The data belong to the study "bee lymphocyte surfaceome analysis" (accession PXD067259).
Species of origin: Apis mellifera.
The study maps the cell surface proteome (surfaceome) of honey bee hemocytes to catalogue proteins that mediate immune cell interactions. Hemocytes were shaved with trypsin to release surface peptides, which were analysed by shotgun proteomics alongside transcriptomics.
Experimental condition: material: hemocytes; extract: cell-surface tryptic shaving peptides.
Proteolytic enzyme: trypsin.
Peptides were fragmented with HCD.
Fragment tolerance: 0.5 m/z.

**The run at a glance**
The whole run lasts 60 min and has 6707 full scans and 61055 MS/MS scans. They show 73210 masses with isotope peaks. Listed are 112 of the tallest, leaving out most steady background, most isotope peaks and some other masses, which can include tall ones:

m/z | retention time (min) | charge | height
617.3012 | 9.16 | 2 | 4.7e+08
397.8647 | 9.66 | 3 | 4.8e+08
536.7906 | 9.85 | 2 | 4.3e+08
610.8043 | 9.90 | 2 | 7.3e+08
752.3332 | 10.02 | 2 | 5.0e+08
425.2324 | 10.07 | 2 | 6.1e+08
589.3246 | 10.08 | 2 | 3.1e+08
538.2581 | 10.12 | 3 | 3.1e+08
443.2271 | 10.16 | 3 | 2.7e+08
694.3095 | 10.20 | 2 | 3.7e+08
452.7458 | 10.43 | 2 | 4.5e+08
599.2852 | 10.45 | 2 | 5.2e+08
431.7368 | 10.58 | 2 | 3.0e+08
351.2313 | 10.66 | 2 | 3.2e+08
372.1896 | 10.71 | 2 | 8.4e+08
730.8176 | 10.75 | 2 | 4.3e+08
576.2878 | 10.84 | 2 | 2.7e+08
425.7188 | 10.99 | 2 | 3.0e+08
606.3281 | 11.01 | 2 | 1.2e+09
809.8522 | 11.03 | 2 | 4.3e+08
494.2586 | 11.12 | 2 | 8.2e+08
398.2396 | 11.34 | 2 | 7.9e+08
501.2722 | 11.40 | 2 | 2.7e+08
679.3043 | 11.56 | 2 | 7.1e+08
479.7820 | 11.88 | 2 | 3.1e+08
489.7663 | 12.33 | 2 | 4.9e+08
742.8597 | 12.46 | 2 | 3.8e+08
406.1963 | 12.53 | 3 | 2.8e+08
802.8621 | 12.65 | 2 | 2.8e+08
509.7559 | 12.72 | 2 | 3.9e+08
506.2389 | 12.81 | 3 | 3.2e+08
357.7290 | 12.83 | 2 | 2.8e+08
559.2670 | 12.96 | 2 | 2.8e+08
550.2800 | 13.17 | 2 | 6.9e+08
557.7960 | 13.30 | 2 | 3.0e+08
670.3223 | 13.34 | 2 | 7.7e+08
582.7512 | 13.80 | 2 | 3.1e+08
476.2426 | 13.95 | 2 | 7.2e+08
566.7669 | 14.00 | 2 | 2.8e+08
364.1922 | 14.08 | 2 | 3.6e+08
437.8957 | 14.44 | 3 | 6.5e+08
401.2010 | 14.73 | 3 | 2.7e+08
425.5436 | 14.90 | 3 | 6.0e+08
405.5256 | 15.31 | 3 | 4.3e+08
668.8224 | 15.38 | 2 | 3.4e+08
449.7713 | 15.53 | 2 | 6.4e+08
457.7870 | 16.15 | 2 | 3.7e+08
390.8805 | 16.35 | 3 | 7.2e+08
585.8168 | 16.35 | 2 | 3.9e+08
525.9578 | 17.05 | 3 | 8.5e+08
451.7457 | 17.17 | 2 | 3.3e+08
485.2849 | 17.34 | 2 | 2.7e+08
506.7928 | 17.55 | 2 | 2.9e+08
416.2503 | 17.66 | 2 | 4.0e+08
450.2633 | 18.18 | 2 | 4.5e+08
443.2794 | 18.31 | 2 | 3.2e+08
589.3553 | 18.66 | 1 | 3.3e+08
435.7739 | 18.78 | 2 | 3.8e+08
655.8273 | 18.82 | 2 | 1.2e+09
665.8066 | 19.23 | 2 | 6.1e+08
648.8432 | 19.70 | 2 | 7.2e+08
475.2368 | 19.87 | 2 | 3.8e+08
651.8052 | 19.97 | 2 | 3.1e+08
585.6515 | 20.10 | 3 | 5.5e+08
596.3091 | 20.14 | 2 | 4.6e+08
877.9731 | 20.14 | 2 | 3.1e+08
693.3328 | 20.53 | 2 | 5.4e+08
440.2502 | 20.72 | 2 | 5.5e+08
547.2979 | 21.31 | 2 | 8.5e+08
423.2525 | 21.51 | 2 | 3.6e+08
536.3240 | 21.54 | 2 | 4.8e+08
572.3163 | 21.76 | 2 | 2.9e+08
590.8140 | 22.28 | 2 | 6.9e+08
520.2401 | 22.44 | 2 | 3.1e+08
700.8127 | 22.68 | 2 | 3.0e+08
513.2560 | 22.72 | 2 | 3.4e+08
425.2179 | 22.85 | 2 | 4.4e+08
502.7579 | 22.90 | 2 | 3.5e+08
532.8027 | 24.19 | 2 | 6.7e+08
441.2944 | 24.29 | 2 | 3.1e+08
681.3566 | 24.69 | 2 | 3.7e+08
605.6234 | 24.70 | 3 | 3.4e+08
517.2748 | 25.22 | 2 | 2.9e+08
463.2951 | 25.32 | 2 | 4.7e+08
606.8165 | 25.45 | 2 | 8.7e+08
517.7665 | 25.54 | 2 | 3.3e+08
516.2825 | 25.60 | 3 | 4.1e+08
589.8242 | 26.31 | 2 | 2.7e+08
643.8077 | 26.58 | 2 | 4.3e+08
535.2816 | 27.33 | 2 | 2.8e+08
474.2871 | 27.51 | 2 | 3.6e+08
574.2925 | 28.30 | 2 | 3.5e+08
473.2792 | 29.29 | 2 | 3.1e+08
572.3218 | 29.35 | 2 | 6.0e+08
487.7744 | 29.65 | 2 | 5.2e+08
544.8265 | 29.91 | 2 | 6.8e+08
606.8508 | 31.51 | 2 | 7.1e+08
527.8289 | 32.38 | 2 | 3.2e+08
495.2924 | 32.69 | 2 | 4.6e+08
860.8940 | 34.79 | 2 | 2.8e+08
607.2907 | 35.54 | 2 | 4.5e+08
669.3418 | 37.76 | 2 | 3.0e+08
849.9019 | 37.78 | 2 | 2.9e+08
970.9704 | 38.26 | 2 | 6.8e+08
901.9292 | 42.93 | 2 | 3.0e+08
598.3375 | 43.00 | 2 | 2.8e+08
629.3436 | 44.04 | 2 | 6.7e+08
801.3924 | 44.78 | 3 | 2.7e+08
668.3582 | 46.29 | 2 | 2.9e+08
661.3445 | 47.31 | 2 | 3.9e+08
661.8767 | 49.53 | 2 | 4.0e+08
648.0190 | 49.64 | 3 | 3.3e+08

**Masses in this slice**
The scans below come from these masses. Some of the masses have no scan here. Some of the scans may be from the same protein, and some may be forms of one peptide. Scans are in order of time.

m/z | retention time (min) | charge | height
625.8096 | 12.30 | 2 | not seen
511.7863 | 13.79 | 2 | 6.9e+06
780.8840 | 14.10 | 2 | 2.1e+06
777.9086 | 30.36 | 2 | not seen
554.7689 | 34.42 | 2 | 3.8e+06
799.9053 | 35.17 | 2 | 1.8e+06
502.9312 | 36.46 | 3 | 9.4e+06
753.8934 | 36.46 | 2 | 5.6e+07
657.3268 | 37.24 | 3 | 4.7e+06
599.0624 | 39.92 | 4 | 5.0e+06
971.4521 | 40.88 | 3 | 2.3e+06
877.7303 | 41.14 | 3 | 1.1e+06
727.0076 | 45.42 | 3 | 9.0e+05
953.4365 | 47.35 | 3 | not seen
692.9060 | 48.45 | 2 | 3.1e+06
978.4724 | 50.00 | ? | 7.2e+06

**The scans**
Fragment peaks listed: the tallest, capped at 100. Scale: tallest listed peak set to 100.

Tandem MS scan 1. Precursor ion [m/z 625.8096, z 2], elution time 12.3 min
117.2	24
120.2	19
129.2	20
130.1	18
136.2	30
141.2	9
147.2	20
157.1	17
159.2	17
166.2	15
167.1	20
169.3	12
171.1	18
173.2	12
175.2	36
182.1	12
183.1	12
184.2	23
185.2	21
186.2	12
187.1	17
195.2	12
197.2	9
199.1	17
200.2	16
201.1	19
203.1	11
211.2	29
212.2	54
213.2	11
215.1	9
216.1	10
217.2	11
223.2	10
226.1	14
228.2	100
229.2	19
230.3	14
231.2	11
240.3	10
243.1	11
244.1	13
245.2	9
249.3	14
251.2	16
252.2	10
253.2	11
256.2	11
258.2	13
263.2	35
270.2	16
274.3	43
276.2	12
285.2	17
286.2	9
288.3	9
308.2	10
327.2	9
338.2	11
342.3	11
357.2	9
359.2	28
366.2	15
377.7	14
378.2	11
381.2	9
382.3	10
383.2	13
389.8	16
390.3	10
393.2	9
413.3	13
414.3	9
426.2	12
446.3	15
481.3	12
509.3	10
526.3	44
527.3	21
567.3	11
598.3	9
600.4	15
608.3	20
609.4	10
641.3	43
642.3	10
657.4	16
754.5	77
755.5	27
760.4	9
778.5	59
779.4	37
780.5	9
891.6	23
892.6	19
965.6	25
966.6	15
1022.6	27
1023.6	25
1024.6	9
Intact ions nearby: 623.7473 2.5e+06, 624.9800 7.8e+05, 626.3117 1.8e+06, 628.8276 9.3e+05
What each peak is:
  175.2 y_1
  274.3 y_2
  600.4 y_5
  657.4 y_6
  754.5 y_7
  965.6 y_9
  187.1 b_2
  383.2 b_4
  256.2 y_2-H2O
  159.2 a_2
  258.2 a_3
  755.5 y_7 13C
  966.6 y_9 13C
Rank 1: ADVPNPGPNDVR
Probability: 90%

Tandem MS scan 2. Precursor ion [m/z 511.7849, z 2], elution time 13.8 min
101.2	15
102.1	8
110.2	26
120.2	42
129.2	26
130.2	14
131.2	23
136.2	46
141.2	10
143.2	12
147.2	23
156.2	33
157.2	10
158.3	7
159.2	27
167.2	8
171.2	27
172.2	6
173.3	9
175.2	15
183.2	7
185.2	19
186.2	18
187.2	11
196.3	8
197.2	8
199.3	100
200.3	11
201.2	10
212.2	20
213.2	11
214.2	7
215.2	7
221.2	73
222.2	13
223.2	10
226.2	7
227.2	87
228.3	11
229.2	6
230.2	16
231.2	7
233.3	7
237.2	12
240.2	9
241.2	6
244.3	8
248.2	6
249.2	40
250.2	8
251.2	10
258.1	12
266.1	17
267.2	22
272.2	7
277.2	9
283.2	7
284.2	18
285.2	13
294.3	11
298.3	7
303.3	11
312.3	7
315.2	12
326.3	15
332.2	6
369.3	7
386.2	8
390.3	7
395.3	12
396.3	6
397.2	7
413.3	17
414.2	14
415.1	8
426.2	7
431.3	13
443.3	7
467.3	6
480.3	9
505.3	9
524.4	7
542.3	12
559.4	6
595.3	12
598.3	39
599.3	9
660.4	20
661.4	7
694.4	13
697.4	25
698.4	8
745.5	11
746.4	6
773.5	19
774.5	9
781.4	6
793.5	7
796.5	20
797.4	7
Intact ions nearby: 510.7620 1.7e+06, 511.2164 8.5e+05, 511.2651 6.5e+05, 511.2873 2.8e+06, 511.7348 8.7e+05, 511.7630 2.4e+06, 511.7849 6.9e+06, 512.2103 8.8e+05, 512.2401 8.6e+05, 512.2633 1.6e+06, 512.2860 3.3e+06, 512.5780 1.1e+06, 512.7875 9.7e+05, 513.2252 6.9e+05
What each peak is:
  156.2 y_1
  284.2 y_2
  413.3 y_3
  598.3 y_5
  697.4 y_6
  796.5 y_7
  227.2 b_2
  326.3 b_3
  267.2 y_2-NH3
  395.3 y_3-H2O
  524.4 y_4-NH3
  199.3 a_2
  298.3 a_3
  110.2 immonium H
  599.3 y_5 13C
  698.4 y_6 13C
  797.4 y_7 13C
Rank 1: ILVVGQEQH
Probability: 99%

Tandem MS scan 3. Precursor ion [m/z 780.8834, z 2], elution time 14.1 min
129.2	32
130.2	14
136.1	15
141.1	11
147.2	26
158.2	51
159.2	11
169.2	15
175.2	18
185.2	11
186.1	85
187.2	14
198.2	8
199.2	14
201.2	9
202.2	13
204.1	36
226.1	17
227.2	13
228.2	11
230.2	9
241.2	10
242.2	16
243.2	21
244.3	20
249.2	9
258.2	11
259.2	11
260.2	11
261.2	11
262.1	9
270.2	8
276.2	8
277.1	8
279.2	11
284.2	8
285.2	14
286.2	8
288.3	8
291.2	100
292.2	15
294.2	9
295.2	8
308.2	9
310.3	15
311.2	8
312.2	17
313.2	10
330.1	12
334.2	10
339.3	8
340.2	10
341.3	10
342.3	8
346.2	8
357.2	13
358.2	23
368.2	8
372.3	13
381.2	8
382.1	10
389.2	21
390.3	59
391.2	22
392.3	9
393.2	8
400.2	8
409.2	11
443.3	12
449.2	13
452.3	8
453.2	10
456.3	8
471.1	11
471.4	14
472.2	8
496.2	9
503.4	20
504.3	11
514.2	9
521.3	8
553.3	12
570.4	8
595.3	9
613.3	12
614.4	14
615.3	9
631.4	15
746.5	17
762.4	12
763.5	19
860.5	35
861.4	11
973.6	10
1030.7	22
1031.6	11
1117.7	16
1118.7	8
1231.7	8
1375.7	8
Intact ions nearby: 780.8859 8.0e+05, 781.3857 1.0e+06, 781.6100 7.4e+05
What each peak is:
  147.2 y_1
  204.1 y_2
  291.2 y_3
  390.3 y_4
  503.4 y_5
  631.4 y_6
  746.5 y_7
  860.5 y_8
  973.6 y_9
  1030.7 y_10
  1117.7 y_11
  1231.7 y_12
  1375.7 y_14
  186.1 b_2
  243.2 b_3
  330.1 b_4
  129.2 y_1-H2O
  372.3 y_4-H2O
  614.4 y_6-NH3
  169.2 b_2-NH3
  226.1 b_3-NH3
  312.2 b_4-H2O
  514.2 b_6-NH3
  158.2 a_2
  391.2 y_4 13C
  861.4 y_8 13C
  1031.6 y_10 13C
  1118.7 y_11 13C
Rank 1: NAGSNSGINDQLVSGK
Probability: 99%

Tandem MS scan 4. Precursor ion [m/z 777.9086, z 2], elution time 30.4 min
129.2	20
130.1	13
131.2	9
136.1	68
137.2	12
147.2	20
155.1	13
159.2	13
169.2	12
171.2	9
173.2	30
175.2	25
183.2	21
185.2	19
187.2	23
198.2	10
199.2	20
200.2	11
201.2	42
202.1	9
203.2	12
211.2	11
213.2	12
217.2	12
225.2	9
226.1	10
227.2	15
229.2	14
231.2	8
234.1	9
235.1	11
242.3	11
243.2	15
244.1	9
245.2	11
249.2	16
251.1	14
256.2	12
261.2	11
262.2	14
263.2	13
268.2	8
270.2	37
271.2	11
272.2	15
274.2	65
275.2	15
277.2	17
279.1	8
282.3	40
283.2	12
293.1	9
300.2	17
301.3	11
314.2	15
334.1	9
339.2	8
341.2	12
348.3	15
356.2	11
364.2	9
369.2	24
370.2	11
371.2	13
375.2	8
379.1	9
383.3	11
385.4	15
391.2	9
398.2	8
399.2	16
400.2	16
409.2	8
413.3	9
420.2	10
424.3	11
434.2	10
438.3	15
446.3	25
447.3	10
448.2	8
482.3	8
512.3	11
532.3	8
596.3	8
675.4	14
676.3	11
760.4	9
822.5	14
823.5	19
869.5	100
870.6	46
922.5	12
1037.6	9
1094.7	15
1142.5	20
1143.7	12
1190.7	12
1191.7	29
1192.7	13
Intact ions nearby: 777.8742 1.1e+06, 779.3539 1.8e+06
What each peak is:
  175.2 y_1
  274.2 y_2
  446.3 y_4
  869.5 y_9
  1142.5 y_12
  187.2 b_2
  300.2 b_3
  413.3 b_4
  256.2 y_2-H2O
  169.2 b_2-H2O
  282.3 b_3-H2O
  482.3 b_5-H2O
  822.5 b_9-H2O
  159.2 a_2
  272.2 a_3
  385.4 a_4
  447.3 y_4 13C
  870.6 y_9 13C
  1143.7 y_12 13C
Rank 1: VSLISSVPGGPDGDVR
Probability: 90%

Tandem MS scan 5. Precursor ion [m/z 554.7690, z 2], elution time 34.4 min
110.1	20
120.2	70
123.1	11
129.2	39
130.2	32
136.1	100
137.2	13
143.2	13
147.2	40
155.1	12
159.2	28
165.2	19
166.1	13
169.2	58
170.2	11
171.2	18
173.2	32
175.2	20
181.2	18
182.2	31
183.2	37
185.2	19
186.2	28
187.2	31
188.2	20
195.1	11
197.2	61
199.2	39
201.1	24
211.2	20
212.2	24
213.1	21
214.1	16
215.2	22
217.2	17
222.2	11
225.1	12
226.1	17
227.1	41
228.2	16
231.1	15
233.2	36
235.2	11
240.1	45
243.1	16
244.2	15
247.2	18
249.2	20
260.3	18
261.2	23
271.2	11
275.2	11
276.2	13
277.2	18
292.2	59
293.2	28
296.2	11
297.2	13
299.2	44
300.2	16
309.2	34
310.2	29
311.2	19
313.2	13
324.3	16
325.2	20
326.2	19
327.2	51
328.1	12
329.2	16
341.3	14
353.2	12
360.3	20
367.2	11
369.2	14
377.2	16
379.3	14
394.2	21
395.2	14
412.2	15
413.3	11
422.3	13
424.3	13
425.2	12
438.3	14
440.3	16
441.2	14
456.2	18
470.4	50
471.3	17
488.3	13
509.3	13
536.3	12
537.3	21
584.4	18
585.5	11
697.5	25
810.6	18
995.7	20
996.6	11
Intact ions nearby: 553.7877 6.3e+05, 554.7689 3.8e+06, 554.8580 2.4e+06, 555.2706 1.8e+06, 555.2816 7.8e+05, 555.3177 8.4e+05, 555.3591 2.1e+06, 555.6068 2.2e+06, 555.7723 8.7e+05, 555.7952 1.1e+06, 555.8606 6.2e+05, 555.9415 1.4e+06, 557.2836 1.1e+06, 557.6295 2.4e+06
What each peak is: no ion series assigned
Rank 1: no reliable match

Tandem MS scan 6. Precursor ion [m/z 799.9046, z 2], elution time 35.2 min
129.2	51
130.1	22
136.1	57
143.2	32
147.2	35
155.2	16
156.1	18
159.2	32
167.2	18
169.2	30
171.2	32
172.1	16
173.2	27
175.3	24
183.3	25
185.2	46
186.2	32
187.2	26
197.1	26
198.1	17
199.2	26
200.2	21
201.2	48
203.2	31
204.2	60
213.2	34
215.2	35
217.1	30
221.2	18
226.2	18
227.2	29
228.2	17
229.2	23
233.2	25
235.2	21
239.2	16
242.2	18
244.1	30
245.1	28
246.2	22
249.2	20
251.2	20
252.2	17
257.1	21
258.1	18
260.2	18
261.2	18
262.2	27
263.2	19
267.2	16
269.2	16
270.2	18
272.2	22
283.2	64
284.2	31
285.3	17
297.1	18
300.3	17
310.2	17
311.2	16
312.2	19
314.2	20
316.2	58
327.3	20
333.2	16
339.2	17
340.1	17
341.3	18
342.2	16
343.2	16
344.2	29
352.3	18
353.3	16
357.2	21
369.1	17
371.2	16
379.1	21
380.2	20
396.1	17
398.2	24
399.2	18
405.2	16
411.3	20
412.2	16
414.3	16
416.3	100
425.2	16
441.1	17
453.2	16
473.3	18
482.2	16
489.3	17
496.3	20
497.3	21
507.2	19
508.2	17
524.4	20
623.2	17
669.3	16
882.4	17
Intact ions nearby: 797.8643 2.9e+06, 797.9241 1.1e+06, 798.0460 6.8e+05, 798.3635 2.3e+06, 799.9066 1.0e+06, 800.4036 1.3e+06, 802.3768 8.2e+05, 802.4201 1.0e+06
What each peak is:
  147.2 y_1
  204.2 y_2
  416.3 y_4
  171.2 b_2
  129.2 y_1-H2O
  143.2 a_2
  371.2 a_4
Rank 1: GLMPGQQLVQMPDGK
Probability: 25%
Alternative assignments: NAKPNEIDNWRNK (prob. 5%); something else (prob. 70%)
The evidence is split between these peptides.

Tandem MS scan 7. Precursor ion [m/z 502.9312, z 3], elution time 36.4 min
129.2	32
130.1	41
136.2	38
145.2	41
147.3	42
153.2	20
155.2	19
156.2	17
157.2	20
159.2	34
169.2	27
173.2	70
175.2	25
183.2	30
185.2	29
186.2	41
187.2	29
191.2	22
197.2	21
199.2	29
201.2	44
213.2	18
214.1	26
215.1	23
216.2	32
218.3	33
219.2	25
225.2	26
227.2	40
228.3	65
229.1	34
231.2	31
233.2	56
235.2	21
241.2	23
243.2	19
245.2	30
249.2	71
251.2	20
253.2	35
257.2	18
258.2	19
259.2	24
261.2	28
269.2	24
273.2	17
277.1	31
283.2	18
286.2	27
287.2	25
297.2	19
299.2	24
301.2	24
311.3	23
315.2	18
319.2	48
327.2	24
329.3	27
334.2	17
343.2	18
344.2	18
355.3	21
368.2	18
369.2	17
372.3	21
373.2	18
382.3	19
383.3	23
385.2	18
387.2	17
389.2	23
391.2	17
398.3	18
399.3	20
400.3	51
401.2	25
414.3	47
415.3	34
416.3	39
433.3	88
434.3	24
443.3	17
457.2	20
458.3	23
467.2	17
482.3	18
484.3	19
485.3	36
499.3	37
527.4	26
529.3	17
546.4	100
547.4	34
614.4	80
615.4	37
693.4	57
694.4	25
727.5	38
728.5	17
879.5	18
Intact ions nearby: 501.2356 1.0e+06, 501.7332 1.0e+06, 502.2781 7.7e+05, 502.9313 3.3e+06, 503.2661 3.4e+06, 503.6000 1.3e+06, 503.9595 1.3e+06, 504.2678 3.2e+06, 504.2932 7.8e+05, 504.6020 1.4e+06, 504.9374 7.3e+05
What each peak is:
  147.3 y_1
  218.3 y_2
  319.2 y_3
  433.3 y_4
  546.4 y_5
  693.4 y_6
  879.5 y_8
  173.2 b_2
  286.2 b_3
  400.3 b_4
  499.3 b_5
  301.2 y_3-H2O
  155.2 b_2-H2O
  382.3 b_4-H2O
  482.3 b_5-NH3
  145.2 a_2
  258.2 a_3
  372.3 b_7++ or a_4
  434.3 y_4 13C
  547.4 y_5 13C
  694.4 y_6 13C
Rank 1: TAINVEDAFINTAK
Probability: 99%

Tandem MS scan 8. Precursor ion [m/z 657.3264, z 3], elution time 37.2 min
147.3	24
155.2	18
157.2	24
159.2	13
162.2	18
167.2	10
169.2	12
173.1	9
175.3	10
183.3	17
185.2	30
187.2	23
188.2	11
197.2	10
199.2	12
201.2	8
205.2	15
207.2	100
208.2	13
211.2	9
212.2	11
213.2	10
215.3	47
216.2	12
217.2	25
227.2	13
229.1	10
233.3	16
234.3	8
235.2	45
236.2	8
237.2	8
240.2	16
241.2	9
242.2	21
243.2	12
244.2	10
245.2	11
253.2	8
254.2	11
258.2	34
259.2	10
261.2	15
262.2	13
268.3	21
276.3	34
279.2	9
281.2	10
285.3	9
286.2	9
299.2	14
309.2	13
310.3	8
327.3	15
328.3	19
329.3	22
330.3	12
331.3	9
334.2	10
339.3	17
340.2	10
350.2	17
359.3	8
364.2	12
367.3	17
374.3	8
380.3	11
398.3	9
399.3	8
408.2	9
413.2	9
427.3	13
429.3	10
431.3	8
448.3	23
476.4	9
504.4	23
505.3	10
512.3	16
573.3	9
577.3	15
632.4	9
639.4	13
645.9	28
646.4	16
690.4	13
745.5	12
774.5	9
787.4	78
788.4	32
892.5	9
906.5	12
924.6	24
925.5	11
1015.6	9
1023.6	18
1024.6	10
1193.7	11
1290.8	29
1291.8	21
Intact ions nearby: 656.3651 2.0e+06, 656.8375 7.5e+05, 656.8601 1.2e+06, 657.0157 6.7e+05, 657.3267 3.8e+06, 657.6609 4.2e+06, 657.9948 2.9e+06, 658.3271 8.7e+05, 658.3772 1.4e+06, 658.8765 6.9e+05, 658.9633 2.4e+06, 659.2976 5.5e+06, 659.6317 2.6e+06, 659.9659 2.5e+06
What each peak is:
  147.3 y_1
  276.3 y_2
  448.3 y_4
  577.3 y_5
  690.4 y_6
  787.4 y_7
  924.6 y_8
  1023.6 y_9
  512.3 y_9++
  1193.7 y_11
  1290.8 y_12
  645.9 y_12++
  235.2 b_2
  258.2 y_2-H2O
  906.5 y_8-H2O
  217.2 b_2-H2O
  207.2 a_2
  431.3 y_4-NH3 or y_12+++
  788.4 y_7 13C
  925.5 y_8 13C
  1024.6 y_9 13C
  1291.8 y_12 13C
Rank 1: FSFGGPSPGIVHPLEGDEK
Probability: 99%

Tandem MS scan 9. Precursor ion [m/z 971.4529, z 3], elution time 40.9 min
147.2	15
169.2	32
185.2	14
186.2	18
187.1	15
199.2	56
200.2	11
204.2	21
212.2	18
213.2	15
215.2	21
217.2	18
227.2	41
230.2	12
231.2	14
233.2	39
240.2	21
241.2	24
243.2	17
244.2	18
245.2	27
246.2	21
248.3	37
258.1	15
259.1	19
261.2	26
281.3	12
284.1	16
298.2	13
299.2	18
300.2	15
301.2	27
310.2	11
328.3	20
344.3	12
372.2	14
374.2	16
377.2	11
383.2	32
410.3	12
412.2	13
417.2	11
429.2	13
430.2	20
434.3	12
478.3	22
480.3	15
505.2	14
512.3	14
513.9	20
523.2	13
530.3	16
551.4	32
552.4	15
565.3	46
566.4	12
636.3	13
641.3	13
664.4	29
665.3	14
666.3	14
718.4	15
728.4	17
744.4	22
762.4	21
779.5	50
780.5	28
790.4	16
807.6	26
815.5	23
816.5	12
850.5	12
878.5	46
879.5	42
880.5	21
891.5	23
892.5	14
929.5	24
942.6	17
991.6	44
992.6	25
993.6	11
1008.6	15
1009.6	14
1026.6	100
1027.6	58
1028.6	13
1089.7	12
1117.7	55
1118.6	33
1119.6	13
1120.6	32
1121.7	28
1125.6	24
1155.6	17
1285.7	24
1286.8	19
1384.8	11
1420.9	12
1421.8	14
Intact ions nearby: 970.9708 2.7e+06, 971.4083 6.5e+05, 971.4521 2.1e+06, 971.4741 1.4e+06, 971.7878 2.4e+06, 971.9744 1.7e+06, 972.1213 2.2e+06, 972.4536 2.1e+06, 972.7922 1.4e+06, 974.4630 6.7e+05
What each peak is:
  147.2 y_1
  248.3 y_2
  377.2 y_3
  478.3 y_4
  565.3 y_5
  728.4 y_6
  815.5 y_7
  929.5 y_8
  1026.6 y_9
  513.9 y_9++
  1155.6 y_10
  227.2 b_2
  328.3 b_3
  807.6 b_7
  1117.7 b_9
  1285.7 b_11
  1384.8 b_12
  230.2 y_2-H2O
  1008.6 y_9-H2O
  199.2 a_2
  942.6 a_8
  1089.7 a_9
  566.4 y_5 13C
  816.5 y_7 13C
  1027.6 y_9 13C
  1118.6 b_9 13C
  1286.8 b_11 13C
Rank 1: ILTLDNHYFPAVDEEEPNSYSTETK
Probability: 99%

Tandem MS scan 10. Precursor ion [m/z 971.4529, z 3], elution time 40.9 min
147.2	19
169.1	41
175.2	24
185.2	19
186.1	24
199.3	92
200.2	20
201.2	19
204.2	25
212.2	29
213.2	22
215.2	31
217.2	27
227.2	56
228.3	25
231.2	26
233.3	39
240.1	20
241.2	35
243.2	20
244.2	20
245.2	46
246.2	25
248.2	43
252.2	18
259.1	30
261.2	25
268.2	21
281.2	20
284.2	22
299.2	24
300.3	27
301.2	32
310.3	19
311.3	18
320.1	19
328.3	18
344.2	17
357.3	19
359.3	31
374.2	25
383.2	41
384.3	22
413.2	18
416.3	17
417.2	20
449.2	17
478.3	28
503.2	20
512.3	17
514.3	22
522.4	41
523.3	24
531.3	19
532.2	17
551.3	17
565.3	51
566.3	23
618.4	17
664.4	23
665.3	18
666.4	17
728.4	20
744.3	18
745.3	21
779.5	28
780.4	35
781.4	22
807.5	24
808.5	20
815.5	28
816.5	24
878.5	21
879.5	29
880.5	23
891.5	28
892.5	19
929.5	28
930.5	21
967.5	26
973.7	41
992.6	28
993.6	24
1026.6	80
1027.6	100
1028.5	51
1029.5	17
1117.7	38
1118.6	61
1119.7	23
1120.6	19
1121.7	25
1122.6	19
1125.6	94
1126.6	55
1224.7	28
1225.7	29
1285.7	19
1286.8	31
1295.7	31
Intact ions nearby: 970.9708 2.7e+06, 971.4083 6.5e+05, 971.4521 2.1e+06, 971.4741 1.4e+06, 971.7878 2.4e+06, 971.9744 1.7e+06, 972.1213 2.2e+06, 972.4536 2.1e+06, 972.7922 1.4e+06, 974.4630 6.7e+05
Same precursor as scan 9 and at about the same time. Shared peaks include scan 9's y_1, y_2, y_4, y_5, y_6, y_7, y_8 and y_9.
What each peak is:
  147.2 y_1
  248.2 y_2
  478.3 y_4
  565.3 y_5
  728.4 y_6
  815.5 y_7
  929.5 y_8
  1026.6 y_9
  227.2 b_2
  328.3 b_3
  807.5 b_7
  1117.7 b_9
  1285.7 b_11
  879.5 b_15++
  992.6 b_17++
  231.2 y_2-NH3
  359.3 y_3-H2O
  199.3 a_2
  300.3 a_3
  779.5 a_7
  566.3 y_5 13C
  930.5 y_8 13C
Rank 1: ILTLDNHYFPAVDEEEPNSYSTETK
Probability: 99%

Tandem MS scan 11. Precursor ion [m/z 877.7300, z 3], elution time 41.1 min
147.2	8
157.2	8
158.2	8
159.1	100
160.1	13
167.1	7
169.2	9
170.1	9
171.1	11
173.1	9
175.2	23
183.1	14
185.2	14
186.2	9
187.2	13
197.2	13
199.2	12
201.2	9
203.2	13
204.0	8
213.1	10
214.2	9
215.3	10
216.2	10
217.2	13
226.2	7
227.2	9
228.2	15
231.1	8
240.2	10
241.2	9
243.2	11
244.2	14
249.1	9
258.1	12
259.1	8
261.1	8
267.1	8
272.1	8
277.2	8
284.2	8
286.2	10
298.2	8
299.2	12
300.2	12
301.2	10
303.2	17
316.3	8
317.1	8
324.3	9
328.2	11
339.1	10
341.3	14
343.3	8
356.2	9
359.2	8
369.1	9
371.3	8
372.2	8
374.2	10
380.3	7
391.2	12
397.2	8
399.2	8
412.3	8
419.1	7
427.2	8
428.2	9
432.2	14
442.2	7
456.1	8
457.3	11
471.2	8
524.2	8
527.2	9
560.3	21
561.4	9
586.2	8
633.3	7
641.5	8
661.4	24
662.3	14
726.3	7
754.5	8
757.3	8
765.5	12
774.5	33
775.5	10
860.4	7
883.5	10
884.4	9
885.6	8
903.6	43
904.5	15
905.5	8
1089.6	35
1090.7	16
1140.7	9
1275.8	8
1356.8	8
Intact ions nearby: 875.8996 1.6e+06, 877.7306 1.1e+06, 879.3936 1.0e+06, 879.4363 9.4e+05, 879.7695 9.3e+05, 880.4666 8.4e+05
What each peak is:
  175.2 y_1
  303.2 y_2
  432.2 y_3
  560.3 y_4
  661.4 y_5
  774.5 y_6
  903.6 y_7
  1089.6 y_8
  1275.8 y_9
  231.1 b_2
  641.5 b_6
  754.5 b_7
  883.5 b_8
  442.2 b_8++
  1140.7 b_10
  1356.8 b_12
  157.2 y_1-H2O
  158.2 y_1-NH3
  286.2 y_2-NH3
  203.2 a_2
  397.2 a_4
  726.3 a_7
  213.1 b_2-H2O or b_4++
  159.1 immonium W
  561.4 y_4 13C
  775.5 y_6 13C
  904.5 y_7 13C
  1090.7 y_8 13C
Rank 1: MVGHESLEQEDTWWELTQEQR
Probability: 99%

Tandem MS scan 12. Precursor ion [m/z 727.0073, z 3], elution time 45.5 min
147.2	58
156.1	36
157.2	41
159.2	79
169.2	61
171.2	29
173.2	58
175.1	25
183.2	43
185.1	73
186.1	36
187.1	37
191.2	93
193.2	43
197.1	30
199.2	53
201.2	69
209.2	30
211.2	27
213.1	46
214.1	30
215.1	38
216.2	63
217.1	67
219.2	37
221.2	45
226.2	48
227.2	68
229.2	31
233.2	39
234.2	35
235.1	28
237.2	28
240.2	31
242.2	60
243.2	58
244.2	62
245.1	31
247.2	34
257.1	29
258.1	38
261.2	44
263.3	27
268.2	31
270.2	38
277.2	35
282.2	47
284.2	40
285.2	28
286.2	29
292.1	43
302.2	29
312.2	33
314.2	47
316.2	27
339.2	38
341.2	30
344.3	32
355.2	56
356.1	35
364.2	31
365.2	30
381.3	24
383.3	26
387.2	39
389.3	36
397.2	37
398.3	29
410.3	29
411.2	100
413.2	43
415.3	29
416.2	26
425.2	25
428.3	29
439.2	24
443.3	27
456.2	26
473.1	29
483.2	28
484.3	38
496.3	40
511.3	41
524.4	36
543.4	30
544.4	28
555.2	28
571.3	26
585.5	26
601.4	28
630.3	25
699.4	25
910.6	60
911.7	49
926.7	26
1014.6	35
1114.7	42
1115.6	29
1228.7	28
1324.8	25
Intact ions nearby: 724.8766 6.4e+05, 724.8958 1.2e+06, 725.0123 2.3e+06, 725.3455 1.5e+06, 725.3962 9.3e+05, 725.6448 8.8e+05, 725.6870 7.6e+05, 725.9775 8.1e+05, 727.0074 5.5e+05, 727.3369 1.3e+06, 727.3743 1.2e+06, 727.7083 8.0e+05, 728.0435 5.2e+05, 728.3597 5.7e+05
What each peak is: no ion series assigned
Rank 1: unassigned

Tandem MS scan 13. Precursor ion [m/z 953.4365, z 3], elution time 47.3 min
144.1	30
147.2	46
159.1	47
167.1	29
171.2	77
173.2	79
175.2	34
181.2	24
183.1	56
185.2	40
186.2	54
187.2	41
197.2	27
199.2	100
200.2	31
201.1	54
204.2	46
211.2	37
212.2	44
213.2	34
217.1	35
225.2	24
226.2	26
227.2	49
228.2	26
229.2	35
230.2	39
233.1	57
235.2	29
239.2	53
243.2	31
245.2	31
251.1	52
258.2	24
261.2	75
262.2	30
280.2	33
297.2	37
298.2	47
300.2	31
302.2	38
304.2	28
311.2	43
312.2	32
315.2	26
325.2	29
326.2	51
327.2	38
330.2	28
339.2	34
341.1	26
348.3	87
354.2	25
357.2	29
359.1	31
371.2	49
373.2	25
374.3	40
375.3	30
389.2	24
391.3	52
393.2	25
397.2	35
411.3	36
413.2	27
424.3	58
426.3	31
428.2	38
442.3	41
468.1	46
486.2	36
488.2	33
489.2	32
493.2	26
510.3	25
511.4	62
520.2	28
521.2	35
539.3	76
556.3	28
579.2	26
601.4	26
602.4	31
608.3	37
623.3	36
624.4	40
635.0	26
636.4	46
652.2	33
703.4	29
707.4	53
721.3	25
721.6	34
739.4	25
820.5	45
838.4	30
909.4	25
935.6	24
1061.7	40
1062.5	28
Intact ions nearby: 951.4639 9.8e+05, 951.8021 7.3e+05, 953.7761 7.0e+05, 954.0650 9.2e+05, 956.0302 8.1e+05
What each peak is:
  147.2 y_1
  261.2 y_2
  374.3 y_3
  602.4 y_5
  703.4 y_6
  1061.7 y_9
  239.2 b_2
  326.2 b_3
  623.3 b_6
  357.2 y_3-NH3
  211.2 a_2
  298.2 a_3
  1062.5 y_9 13C
Rank 1: THSPTVFN[+0.9840]GEADNFYDPNFTLDINK at M+1
Probability: 55%
Alternative assignments: THSPTVFNGEADN[+0.9840]FYDPNFTLDINK at M+1 (prob. 25%); THSPTVFNGEADNFYDPN[+0.9840]FTLDINK at M+1 (prob. 10%)

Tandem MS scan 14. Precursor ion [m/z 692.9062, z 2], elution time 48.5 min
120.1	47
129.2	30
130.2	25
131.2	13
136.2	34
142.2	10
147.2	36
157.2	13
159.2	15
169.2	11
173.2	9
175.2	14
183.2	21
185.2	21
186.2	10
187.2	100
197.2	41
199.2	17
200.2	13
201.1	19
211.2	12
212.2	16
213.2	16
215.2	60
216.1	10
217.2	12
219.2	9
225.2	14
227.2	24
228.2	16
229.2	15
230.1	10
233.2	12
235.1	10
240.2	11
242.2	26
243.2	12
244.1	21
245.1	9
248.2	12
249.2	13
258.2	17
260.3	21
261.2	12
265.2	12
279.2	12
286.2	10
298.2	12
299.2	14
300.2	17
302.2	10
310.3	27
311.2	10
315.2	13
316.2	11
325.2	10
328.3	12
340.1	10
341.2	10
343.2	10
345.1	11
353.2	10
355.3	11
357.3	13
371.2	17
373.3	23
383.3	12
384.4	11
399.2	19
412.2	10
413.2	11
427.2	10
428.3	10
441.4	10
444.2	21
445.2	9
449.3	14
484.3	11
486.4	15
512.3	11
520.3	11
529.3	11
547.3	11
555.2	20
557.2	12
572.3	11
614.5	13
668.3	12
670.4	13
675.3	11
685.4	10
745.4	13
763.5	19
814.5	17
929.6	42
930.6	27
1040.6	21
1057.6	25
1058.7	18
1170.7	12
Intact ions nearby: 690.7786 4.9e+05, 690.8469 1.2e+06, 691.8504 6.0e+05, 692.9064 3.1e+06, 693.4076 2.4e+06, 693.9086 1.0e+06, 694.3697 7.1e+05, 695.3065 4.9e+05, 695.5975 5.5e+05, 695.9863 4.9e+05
What each peak is:
  147.2 y_1
  260.3 y_2
  373.3 y_3
  486.4 y_4
  614.5 y_5
  814.5 y_7
  929.6 y_8
  1057.6 y_9
  529.3 y_9++
  1170.7 y_10
  215.2 b_2
  328.3 b_3
  129.2 y_1-H2O
  242.2 y_2-H2O
  355.3 y_3-H2O
  1040.6 y_9-NH3
  197.2 b_2-H2O
  310.3 b_3-H2O
  187.2 a_2
  300.2 a_3
  930.6 y_8 13C
  1058.7 y_9 13C
Rank 1: ITIQDAEQILLK
Probability: 99%

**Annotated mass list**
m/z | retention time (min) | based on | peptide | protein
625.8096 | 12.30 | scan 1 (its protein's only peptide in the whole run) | ADVPNPGPNDVR | Uncharacterized protein LOC410167 (A0A7M7R638) (rests on one peptide)
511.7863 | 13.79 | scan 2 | ILVVGQEQH | Transport and Golgi organization protein 11 (A0A7M7R8A7)
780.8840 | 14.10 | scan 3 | NAGSNSGINDQLVSGK | Nucleosome-remodeling factor subunit NURF301 isoform X1 (A0A7M7L541)
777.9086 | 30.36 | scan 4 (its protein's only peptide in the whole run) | VSLISSVPGGPDGDVR | Mitoguardin (A0A7M7IEX0) (rests on one peptide)
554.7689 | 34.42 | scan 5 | unassigned | -
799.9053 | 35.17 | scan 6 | GLMPGQQLVQMPDGK (only a guess) | Nucleosome-remodeling factor subunit NURF301 isoform X1 (A0A7M7L541), if the peptide is right
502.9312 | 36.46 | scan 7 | TAINVEDAFINTAK | Ras-related protein Rab-2 (A0A7M7R6Y1)
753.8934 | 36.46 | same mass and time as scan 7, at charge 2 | TAINVEDAFINTAK | Ras-related protein Rab-2 (A0A7M7R6Y1)
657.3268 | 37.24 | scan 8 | FSFGGPSPGIVHPLEGDEK | Endoplasmic reticulum-Golgi intermediate compartment protein 2 (A0A7M7H1P0)
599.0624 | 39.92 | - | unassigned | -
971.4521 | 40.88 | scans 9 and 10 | ILTLDNHYFPAVDEEEPNSYSTETK | Transport and Golgi organization protein 11 (A0A7M7R8A7)
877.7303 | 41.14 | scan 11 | MVGHESLEQEDTWWELTQEQR | Endoplasmic reticulum-Golgi intermediate compartment protein 2 (A0A7M7H1P0)
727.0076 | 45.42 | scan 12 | unassigned | -
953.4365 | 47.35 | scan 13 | THSPTVFN[+0.9840]GEADNFYDPNFTLDINK at M+1 (uncertain) | Transport and Golgi organization protein 11 (A0A7M7R8A7)
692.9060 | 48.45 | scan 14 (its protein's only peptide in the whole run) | ITIQDAEQILLK | Probable oligoribonuclease (A0A7M7IMJ3) (rests on one peptide)
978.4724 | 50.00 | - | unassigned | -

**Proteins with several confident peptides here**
- Scans 2, 9, 10 and 13: 3 peptides of Transport and Golgi organization protein 11 (LOC551864, A0A7M7R8A7). These scans cover residues 61-85, 129-137 and 169-193 of its 284 residues.
- Scans 8 and 11: 2 peptides of Endoplasmic reticulum-Golgi intermediate compartment protein 2 (411722, A0A7M7H1P0). These scans cover residues 100-120 and 220-238 of its 389 residues.